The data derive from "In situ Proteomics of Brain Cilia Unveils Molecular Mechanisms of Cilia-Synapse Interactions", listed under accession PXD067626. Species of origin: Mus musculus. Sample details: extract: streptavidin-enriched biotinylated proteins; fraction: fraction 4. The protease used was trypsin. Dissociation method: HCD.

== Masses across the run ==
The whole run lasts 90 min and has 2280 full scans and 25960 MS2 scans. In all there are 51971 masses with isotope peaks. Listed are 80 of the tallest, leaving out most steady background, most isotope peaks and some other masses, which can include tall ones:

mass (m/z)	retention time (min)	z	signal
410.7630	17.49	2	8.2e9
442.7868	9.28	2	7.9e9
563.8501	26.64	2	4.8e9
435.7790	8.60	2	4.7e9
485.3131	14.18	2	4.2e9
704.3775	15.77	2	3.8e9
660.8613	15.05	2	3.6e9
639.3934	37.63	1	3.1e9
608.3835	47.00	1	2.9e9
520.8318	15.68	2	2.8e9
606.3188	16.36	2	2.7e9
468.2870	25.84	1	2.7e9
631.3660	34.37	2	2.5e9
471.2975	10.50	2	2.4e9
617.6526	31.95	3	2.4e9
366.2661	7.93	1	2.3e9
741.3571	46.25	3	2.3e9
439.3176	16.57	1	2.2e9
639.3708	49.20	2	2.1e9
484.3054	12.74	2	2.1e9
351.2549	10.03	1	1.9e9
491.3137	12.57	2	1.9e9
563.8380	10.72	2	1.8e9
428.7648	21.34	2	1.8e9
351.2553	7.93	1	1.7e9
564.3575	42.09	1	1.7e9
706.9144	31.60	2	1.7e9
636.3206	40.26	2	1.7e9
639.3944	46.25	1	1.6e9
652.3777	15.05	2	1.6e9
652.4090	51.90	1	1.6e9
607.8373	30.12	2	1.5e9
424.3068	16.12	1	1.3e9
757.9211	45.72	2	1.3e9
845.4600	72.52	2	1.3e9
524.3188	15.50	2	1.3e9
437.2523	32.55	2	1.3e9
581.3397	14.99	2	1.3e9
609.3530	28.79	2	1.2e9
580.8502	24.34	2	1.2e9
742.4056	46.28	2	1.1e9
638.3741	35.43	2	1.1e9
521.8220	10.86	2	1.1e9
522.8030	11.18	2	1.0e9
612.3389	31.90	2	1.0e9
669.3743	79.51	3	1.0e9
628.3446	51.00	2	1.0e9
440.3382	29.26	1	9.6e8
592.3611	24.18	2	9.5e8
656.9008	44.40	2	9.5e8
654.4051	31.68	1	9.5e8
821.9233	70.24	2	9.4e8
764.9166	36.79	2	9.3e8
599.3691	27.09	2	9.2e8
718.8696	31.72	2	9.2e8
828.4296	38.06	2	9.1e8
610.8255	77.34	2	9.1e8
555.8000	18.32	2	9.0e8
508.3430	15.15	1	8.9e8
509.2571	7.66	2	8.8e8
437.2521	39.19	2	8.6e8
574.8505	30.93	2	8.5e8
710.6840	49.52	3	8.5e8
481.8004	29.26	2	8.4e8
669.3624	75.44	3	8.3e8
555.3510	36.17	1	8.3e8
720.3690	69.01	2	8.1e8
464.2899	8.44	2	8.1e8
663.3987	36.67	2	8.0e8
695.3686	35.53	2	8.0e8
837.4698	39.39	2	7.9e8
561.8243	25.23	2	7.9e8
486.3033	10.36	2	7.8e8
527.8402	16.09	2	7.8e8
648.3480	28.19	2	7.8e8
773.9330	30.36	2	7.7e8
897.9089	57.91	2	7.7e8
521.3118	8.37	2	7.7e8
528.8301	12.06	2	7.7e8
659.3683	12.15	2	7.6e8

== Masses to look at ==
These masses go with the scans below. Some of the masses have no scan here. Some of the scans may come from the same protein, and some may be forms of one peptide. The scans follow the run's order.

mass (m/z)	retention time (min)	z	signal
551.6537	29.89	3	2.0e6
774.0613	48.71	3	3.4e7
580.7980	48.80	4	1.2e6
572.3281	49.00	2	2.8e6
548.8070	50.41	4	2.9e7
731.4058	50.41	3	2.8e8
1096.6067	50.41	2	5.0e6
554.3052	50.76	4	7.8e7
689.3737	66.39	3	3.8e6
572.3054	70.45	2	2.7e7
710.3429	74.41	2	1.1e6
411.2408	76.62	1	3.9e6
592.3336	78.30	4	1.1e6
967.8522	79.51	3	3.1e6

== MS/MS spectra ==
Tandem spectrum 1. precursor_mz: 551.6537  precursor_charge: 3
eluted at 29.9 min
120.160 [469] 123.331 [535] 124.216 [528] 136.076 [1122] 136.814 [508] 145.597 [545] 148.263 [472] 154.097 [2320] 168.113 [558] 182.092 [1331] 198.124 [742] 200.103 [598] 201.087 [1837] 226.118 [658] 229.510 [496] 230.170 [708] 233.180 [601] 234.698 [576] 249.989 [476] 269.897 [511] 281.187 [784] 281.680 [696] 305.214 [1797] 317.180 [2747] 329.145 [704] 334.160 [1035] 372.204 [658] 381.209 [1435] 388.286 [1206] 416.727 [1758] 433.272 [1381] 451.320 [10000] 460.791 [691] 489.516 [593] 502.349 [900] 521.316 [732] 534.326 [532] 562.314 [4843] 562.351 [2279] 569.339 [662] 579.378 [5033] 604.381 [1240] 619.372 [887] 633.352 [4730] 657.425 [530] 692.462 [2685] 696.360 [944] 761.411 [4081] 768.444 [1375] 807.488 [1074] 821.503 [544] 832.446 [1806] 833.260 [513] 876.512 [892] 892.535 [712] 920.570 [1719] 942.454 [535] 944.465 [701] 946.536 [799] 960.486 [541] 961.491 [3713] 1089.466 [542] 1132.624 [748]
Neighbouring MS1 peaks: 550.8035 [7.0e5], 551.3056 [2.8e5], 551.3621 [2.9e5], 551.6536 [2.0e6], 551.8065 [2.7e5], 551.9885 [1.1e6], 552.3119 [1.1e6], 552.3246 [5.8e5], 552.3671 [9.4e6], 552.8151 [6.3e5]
Peak labels:
- y1, 451.320
- y2, 579.378
- y3, 692.462
- y4, 821.503
- y5, 892.535
- b1, 433.272
- b2, 562.314
- b3, 633.352
- b4, 761.411
- b5, 832.446
- b6, 961.491
- y2-17, 562.351
- y2-17^2+, 281.680
- b6-17, 944.465
- a2, 534.326
- internal-AQ, 200.103
- internal-EA, 201.087
- internal-EAQ, 329.145
- tag ion, 305.214
Interpretation: [+304.2071]-QEAQAELQK[+304.2071]
Match confidence: 99%
Protein: Protein diaphanous homolog 2 (Diaph2, O70566)

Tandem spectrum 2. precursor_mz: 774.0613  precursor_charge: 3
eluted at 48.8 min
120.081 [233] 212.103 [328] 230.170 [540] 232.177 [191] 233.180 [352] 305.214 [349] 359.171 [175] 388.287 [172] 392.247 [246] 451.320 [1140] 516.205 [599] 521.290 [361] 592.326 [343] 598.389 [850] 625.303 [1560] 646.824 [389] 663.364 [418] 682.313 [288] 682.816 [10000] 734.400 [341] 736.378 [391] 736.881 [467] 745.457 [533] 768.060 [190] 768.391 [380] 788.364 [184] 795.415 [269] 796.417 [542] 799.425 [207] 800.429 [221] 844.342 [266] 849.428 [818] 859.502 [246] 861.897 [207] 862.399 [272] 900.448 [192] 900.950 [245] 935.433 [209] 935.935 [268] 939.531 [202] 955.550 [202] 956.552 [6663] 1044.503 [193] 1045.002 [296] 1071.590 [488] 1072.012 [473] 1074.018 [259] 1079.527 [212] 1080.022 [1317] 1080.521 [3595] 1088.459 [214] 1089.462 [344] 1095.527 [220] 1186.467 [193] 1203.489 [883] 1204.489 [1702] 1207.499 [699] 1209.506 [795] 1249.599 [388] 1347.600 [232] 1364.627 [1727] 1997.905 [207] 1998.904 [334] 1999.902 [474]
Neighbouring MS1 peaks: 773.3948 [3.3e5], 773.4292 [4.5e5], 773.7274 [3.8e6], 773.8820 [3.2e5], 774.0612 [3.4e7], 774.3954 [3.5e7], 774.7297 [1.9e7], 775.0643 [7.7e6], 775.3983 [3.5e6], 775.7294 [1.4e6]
Peak labels:
- y1, 451.320
- y2, 598.389
- y3, 745.457
- y4, 859.502
- y5, 956.552
- y9^2+, 736.378
- y13^2+, 900.448
- b1, 392.247
- b2, 521.290
- b3, 592.326
- b4, 663.364
- b5, 734.400
- b6, 849.428
- b9, 1249.599
- b9^2+, 625.303
- b10, 1364.627
- b10^2+, 682.816
- b12^2+, 788.364
- b13^2+, 861.897
- b14^2+, 935.433
- y5-17, 939.531
- b10-17, 1347.600
- precursor-18^3+, 768.060
- precursor-17^3+, 768.391
- internal-PN, 212.103
- internal-PNF, 359.171
- internal-DRED, 516.205
- imm. F, 120.081
- tag ion, 305.214
- y9^2+ M+1, 736.881
- b13^2+ M+1, 862.399
- y13^2+ M+1, 900.950
- b14^2+ M+1, 935.935
Interpretation: [+304.2071]-SEAAADREDDPNFFK[+304.2071]
Match confidence: 99%
Protein: Glutamate dehydrogenase 1, mitochondrial (Glud1, P26443)

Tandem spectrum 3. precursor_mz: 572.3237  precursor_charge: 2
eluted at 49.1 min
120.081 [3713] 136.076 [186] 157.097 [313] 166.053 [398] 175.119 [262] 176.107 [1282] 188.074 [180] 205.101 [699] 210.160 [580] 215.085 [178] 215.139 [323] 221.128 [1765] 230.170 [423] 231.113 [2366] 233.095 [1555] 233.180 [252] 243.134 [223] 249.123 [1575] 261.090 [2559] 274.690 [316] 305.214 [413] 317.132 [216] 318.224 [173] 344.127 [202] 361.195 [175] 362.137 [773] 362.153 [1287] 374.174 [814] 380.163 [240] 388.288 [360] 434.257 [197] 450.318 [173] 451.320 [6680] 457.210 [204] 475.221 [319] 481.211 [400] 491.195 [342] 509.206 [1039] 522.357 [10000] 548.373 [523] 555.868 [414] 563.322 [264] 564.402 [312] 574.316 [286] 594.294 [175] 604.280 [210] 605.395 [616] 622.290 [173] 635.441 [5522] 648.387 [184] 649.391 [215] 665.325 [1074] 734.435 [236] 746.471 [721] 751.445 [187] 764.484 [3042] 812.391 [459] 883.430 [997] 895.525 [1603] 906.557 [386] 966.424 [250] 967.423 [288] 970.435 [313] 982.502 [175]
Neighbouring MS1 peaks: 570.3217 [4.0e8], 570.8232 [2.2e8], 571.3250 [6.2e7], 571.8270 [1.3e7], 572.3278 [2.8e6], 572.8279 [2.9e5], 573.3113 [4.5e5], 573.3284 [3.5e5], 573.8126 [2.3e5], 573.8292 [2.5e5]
Peak labels:
- y1, 451.320
- y2, 522.357
- y3, 635.441
- y4, 764.484
- y5, 895.525
- b2, 249.123
- b3, 380.163
- b4, 509.206
- b5, 622.290
- y4-18, 746.471
- b2-18, 231.113
- b3-18, 362.153
- b4-18, 491.195
- b5-18, 604.280
- a2, 221.128
- a4, 481.211
- a5, 594.294
- precursor-18^2+, 563.322
- internal-TM-28, 205.101
- internal-TM-18, 215.085
- internal-EL-28, 215.139
- internal-TM, 233.095
- internal-EL, 243.134
- internal-ME, 261.090
- internal-TME-18, 344.127
- internal-TME, 362.137
- internal-MEL, 374.174
- internal-TMEL, 475.221
- imm. F, 120.081
- tag ion, 305.214
Interpretation: FTMELAK[+304.2071]
Match confidence: 98%
Protein: Glutamate dehydrogenase 1, mitochondrial (Glud1, P26443)

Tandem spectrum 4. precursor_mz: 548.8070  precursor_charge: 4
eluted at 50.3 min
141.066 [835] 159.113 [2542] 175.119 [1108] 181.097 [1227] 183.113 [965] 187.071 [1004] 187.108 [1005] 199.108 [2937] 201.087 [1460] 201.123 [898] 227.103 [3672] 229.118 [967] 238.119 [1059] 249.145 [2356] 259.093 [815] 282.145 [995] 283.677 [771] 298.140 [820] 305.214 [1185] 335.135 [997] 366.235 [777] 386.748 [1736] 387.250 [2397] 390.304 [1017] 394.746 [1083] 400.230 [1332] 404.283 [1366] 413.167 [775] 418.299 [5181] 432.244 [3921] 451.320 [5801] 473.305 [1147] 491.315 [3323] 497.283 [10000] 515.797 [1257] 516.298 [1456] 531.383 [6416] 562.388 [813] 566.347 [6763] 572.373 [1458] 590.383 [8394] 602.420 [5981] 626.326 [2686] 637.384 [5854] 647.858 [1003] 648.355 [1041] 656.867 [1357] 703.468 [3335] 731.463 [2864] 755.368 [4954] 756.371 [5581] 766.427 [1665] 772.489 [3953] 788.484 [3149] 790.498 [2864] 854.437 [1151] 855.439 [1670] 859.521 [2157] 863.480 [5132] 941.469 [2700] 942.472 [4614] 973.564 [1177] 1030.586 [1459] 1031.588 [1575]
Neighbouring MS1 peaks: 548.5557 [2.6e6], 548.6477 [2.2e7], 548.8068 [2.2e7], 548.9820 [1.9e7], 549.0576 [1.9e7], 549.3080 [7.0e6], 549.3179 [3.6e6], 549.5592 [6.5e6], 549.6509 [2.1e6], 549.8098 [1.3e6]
Peak labels:
- y1, 451.320
- y2, 566.347
- y2^2+, 283.677
- y3, 637.384
- y4, 766.427
- y5, 863.480
- y5^2+, 432.244
- b1, 418.299
- b2, 531.383
- b3, 602.420
- b4, 731.463
- b5, 788.484
- b6, 859.521
- b7, 973.564
- b8, 1030.586
- a1, 390.304
- internal-PEA, 298.140
- internal-PEAD, 413.167
- tag ion, 305.214
- b8 M+1, 1031.588
Interpretation: [+304.2071]-IIAEGANGPTTPEADK[+304.2071]
Match confidence: 99%
Protein: Glutamate dehydrogenase 1, mitochondrial (Glud1, P26443)
Probable second peptide in the scan: [+304.2071]-VSVISVEEPPQR [z=3] - y1 175.119, y3 400.230, b2 491.315, y4 497.283, b3 590.383, y5 626.326, b4 703.468, y6 755.368, b5 790.498, y7 854.437, y8 941.469

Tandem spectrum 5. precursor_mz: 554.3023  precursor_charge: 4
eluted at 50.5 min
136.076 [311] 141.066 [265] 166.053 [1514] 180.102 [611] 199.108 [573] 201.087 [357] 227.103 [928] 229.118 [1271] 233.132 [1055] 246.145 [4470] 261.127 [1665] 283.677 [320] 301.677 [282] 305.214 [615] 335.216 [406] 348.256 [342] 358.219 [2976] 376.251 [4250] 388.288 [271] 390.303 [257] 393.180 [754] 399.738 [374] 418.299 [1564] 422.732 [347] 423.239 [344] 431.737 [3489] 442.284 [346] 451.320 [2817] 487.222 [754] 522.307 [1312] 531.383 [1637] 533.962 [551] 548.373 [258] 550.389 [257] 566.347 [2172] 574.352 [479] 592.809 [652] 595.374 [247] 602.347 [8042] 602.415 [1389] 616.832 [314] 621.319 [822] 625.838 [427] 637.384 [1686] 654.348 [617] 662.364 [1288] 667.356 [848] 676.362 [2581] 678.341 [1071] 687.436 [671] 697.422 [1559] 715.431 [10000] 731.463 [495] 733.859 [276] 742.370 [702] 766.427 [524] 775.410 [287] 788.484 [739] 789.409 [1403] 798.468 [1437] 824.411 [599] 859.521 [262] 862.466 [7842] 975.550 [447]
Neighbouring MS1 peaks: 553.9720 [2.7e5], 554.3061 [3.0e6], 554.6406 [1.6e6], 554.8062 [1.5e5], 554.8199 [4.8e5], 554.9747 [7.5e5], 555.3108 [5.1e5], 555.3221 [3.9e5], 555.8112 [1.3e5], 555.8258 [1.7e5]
Relative to scan 4, the neutral mass is about 21.98 Da heavier. The peaks in common include that scan's b3, b4, b5, b6, y1, y2, y2^2+ and y3.
Peak labels:
- y1, 451.320
- y2, 566.347
- y2^2+, 283.677
- y3, 637.384
- y8^2+, 592.809
- y9^2+, 621.319
- y10^2+, 678.341
- y12^2+, 742.370
- b1, 418.299
- b2, 531.383
- b3, 602.415
- b4, 731.463
- b5, 788.484
- b6, 859.521
- y12-17^2+, 733.859
- a1, 390.303
- tag ion, 305.214
Interpretation: [+304.2071]-IIAEGANGPTTPEADK[+304.2071] plus a sodium ion in place of a proton (+21.982 Da), site not determined
Match confidence: 90%
Protein: Glutamate dehydrogenase 1, mitochondrial (Glud1, P26443)

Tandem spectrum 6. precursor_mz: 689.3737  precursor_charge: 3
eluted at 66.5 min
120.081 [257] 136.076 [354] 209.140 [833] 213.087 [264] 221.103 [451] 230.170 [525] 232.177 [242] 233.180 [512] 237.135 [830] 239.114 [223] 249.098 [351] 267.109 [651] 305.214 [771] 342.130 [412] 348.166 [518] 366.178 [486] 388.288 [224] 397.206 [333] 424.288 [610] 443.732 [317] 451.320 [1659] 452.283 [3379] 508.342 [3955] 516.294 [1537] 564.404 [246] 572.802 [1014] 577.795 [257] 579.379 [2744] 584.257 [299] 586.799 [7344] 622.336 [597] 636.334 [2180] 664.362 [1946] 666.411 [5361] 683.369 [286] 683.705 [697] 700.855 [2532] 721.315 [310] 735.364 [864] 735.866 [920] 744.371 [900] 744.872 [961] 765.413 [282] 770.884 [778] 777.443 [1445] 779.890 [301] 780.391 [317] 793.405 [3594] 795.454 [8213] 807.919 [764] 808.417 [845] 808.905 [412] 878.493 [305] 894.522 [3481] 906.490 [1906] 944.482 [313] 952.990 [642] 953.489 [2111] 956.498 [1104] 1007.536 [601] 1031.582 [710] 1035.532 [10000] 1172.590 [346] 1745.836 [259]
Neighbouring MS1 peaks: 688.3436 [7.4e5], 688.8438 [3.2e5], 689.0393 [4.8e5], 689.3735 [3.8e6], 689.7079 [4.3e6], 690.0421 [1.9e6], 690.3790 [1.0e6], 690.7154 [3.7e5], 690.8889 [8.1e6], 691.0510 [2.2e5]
Peak labels:
- y1, 451.320
- y2, 508.342
- y3, 579.379
- y4, 666.411
- y5, 795.454
- y6, 894.522
- y7, 1031.582
- y7^2+, 516.294
- y12^2+, 807.919
- b1, 452.283
- b3, 664.362
- b4, 793.405
- b5, 906.490
- b6, 1035.532
- b7, 1172.590
- b7^2+, 586.799
- b8^2+, 636.334
- b9^2+, 700.855
- b10^2+, 744.371
- b11^2+, 779.890
- y5-18, 777.443
- b7-18^2+, 577.795
- b10-18^2+, 735.364
- b11-18^2+, 770.884
- a1, 424.288
- a4, 765.413
- a5, 878.493
- a6, 1007.536
- precursor-18^3+, 683.369
- precursor-17^3+, 683.705
- internal-HV-28, 209.140
- internal-PD, 213.087
- internal-HV, 237.135
- internal-EH-28, 239.114
- internal-EH-18, 249.098
- internal-EH, 267.109
- internal-PDE, 342.130
- internal-EHV-18, 348.166
- internal-EHV, 366.178
- internal-PDELE, 584.257
- internal-PDELEH, 721.315
- imm. F, 120.081
- tag ion, 305.214
- b10-18^2+ M+1, 735.866
- b10^2+ M+1, 744.872
- b11^2+ M+1, 780.391
- y12^2+ M+1, 808.417
Interpretation: [+304.2071]-FPDELEHVESAGK[+304.2071]
Match confidence: 99%
Protein: Protein diaphanous homolog 2 (Diaph2, O70566)

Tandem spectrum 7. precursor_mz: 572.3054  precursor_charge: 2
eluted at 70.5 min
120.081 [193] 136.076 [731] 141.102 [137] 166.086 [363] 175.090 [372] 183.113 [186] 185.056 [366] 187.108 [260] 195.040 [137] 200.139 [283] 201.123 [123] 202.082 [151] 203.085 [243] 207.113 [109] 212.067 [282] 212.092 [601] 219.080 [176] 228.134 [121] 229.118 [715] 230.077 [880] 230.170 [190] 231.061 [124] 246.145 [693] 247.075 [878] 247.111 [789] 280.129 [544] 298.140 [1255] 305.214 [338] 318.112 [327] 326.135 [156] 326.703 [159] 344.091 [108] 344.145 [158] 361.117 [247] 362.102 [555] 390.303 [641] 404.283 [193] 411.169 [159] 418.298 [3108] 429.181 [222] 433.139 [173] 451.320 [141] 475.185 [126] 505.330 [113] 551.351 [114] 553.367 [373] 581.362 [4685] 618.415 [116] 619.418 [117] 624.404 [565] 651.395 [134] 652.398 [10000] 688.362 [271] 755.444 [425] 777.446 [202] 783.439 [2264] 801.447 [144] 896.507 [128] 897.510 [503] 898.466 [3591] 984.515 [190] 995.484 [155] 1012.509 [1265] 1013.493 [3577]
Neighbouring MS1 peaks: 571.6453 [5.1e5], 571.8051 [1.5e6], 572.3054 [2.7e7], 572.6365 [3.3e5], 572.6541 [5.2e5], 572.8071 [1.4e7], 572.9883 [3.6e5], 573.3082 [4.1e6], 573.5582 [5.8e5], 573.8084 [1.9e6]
Peak labels:
- y2, 246.145
- b1, 418.298
- b2, 581.362
- b3, 652.398
- b4, 783.439
- b5, 898.466
- b6, 1012.509
- y2-18, 228.134
- y2-17, 229.118
- y3-17, 344.145
- y4-17, 475.185
- b6-17, 995.484
- a1, 390.303
- a2, 553.367
- a3, 624.404
- a4, 755.444
- a6, 984.515
- internal-AM-28, 175.090
- internal-N[+0.9840]N-28, 202.082
- internal-AM, 203.085
- internal-MN[+0.9840]-28, 219.080
- internal-N[+0.9840]N, 230.077
- internal-MN[+0.9840], 247.075
- internal-AMN[+0.9840], 318.112
- internal-MN[+0.9840]N, 361.117
- imm. Y, 136.076
- tag ion, 305.214
Interpretation: [+304.2071]-LYAMN[+0.9840]NI
Match confidence: 99%
Protein: Ubiquitin-conjugating enzyme E2 N (Ube2n, P61089)

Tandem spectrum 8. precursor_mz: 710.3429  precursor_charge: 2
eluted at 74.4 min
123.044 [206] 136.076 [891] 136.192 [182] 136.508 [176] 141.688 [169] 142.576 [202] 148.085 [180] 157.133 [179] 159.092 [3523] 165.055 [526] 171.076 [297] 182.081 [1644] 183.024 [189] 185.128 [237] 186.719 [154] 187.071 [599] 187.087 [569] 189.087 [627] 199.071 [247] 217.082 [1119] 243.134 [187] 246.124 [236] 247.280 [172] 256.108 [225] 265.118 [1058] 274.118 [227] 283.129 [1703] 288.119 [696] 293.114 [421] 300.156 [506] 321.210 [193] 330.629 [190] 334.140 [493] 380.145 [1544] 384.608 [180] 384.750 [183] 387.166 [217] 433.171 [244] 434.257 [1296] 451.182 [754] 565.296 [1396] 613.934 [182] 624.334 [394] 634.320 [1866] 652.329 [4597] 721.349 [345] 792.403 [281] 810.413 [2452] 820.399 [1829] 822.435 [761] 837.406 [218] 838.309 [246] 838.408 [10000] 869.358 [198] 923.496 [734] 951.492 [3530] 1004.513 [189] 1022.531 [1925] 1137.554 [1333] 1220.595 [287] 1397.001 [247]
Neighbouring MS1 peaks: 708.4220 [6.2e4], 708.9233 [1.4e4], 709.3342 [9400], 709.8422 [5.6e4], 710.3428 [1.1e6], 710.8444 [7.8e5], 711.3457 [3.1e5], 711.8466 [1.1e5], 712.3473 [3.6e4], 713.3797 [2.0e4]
Peak labels:
- y1, 182.081
- y2, 283.129
- b1, 434.257
- b2, 565.296
- b3, 652.329
- b4, 838.408
- b5, 951.492
- b6, 1022.531
- b7, 1137.554
- y2-18, 265.118
- y3-18, 380.145
- y4-18, 451.182
- b3-18, 634.320
- b4-18, 820.399
- b6-18, 1004.513
- b8-18, 1220.595
- a3, 624.334
- a4, 810.413
- a5, 923.496
- internal-IA-28, 157.133
- internal-IA, 185.128
- internal-AD, 187.071
- internal-DT-28, 189.087
- internal-DT-18, 199.071
- internal-DT, 217.082
- internal-SW-28, 246.124
- internal-SW-18, 256.108
- internal-SW, 274.118
- internal-ADT, 288.119
- internal-IAD, 300.156
- imm. Y, 136.076
- imm. W, 159.092
Interpretation: [+304.2071]-EMSWIADTY
Match confidence: 99%
Protein: Glutamate dehydrogenase 1, mitochondrial (Glud1, P26443)

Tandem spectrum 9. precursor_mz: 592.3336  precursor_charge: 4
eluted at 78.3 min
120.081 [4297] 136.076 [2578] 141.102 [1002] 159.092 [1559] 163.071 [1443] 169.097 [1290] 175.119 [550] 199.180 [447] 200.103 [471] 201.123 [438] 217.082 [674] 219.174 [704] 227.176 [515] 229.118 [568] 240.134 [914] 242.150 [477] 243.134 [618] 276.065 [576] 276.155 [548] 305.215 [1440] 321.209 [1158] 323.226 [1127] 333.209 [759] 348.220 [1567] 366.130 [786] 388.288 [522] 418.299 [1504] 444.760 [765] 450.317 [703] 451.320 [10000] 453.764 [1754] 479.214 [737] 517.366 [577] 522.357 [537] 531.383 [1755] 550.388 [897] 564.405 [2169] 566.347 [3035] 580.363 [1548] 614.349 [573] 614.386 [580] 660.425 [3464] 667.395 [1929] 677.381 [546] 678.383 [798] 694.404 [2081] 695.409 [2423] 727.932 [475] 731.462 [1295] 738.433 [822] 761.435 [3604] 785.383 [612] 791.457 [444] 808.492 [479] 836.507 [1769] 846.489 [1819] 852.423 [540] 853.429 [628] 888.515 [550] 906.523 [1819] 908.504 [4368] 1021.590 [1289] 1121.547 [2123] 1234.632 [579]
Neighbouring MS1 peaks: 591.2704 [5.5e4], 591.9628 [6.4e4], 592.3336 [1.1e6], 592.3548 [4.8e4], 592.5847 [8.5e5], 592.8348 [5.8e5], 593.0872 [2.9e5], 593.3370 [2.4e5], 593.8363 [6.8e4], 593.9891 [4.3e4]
Peak labels:
- y1, 451.320
- y2, 580.363
- y3, 667.395
- y4, 738.433
- y6, 906.523
- y6^2+, 453.764
- b1, 418.299
- b2, 531.383
- b3, 660.425
- b4, 731.462
- b5, 846.489
- b7, 1121.547
- b8, 1234.632
- y5-18, 791.457
- y6-18, 888.515
- y6-18^2+, 444.760
- y9-18^2+, 614.386
- internal-PAA, 240.134
- tag ion, 305.215
Interpretation: [+304.2071]-ILEADC[+57.0215]DILIPAASEK[+304.2071]
Match confidence: 99%
Protein: Glutamate dehydrogenase 1, mitochondrial (Glud1, P26443)

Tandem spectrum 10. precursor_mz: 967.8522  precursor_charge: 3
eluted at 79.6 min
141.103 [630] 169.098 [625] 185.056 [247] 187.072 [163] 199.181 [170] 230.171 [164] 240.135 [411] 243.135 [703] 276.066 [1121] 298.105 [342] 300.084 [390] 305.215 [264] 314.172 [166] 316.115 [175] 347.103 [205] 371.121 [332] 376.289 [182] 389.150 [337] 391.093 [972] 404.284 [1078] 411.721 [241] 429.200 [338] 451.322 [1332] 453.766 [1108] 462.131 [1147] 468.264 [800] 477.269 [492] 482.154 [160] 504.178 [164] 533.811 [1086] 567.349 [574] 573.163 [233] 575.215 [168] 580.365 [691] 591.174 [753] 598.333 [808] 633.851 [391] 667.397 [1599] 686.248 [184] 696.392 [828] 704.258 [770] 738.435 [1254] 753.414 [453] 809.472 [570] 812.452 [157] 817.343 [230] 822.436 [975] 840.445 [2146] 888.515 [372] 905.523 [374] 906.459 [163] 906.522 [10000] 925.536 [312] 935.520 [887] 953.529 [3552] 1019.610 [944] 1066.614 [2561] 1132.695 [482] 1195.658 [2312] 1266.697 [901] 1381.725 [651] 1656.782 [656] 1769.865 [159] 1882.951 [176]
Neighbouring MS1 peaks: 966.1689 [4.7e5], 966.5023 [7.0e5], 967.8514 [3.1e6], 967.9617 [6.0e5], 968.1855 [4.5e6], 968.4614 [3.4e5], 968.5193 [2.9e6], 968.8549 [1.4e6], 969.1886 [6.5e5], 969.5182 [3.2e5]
Compared with scan 9, the neutral mass is about 535.23 Da heavier. The peaks in common include that scan's y1, y2, y3, y4, y6 and y6^2+. Moved by the same mass: scan 9's b1 to 953.529 (b6 here), b2 to 1066.614 (b7 here), b3 to 1195.658 (b8 here), b4 to 1266.697 (b9 here), b5 to 1381.725 (b10 here).
Peak labels:
- y1, 451.322
- y2, 580.365
- y3, 667.397
- y4, 738.435
- y5, 809.472
- y6, 906.522
- y6^2+, 453.766
- y7, 1019.610
- y8, 1132.695
- b1, 404.284
- b2, 567.349
- b3, 696.392
- b4, 753.414
- b5, 840.445
- b6, 953.529
- b7, 1066.614
- b8, 1195.658
- b9, 1266.697
- b10, 1381.725
- b12, 1656.782
- b13, 1769.865
- b14, 1882.951
- y6-18, 888.515
- b5-18, 822.436
- b6-18, 935.520
- a1, 376.289
- a5, 812.452
- a6, 925.536
- internal-PA-28, 141.103
- internal-PA, 169.098
- internal-EG, 187.072
- internal-PAA, 240.135
- internal-LE, 243.135
- internal-DC[+57.0215], 276.066
- internal-EAD-18, 298.105
- internal-LEA, 314.172
- internal-EAD, 316.115
- internal-ADC[+57.0215], 347.103
- internal-C[+57.0215]DI, 389.150
- internal-DC[+57.0215]D, 391.093
- internal-LEAD, 429.200
- internal-ADC[+57.0215]D, 462.131
- internal-DC[+57.0215]DI, 504.178
- tag ion, 305.215
Interpretation: [+304.2071]-VYEGSILEADC[+57.0215]DILIPAASEK[+304.2071]
Match confidence: 99%
Protein: Glutamate dehydrogenase 1, mitochondrial (Glud1, P26443)

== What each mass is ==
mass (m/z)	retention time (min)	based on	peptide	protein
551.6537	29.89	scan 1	[+304.2071]-QEAQAELQK[+304.2071]	Diaph2
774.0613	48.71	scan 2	[+304.2071]-SEAAADREDDPNFFK[+304.2071]	Glud1
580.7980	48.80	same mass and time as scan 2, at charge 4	[+304.2071]-SEAAADREDDPNFFK[+304.2071]	Glud1
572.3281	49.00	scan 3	FTMELAK[+304.2071]	Glud1
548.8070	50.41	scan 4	[+304.2071]-IIAEGANGPTTPEADK[+304.2071]	Glud1
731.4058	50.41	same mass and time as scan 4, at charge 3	[+304.2071]-IIAEGANGPTTPEADK[+304.2071]	Glud1
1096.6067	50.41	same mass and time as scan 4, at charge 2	[+304.2071]-IIAEGANGPTTPEADK[+304.2071]	Glud1
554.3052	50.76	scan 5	[+304.2071]-IIAEGANGPTTPEADK[+304.2071] + a sodium ion in place of a proton (+21.982 Da) (site open)	Glud1
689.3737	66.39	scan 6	[+304.2071]-FPDELEHVESAGK[+304.2071]	Diaph2
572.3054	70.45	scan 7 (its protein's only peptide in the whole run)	[+304.2071]-LYAMN[+0.9840]NI	Ube2n (rests on one peptide)
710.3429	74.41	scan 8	[+304.2071]-EMSWIADTY	Glud1
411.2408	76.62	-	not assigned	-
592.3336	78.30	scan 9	[+304.2071]-ILEADC[+57.0215]DILIPAASEK[+304.2071]	Glud1
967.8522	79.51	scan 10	[+304.2071]-VYEGSILEADC[+57.0215]DILIPAASEK[+304.2071]	Glud1

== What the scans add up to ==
- Scans 1 and 6: 2 peptides of Protein diaphanous homolog 2 (Diaph2, O70566). These scans cover residues 511-519 and 891-903 of its 1098 residues.
- Scans 2, 3, 4, 5, 8, 9 and 10: 6 peptides of Glutamate dehydrogenase 1, mitochondrial (Glud1, P26443). These scans cover residues 54-68, 205-211, 232-240, 366-386 and 400-415 of its 558 residues.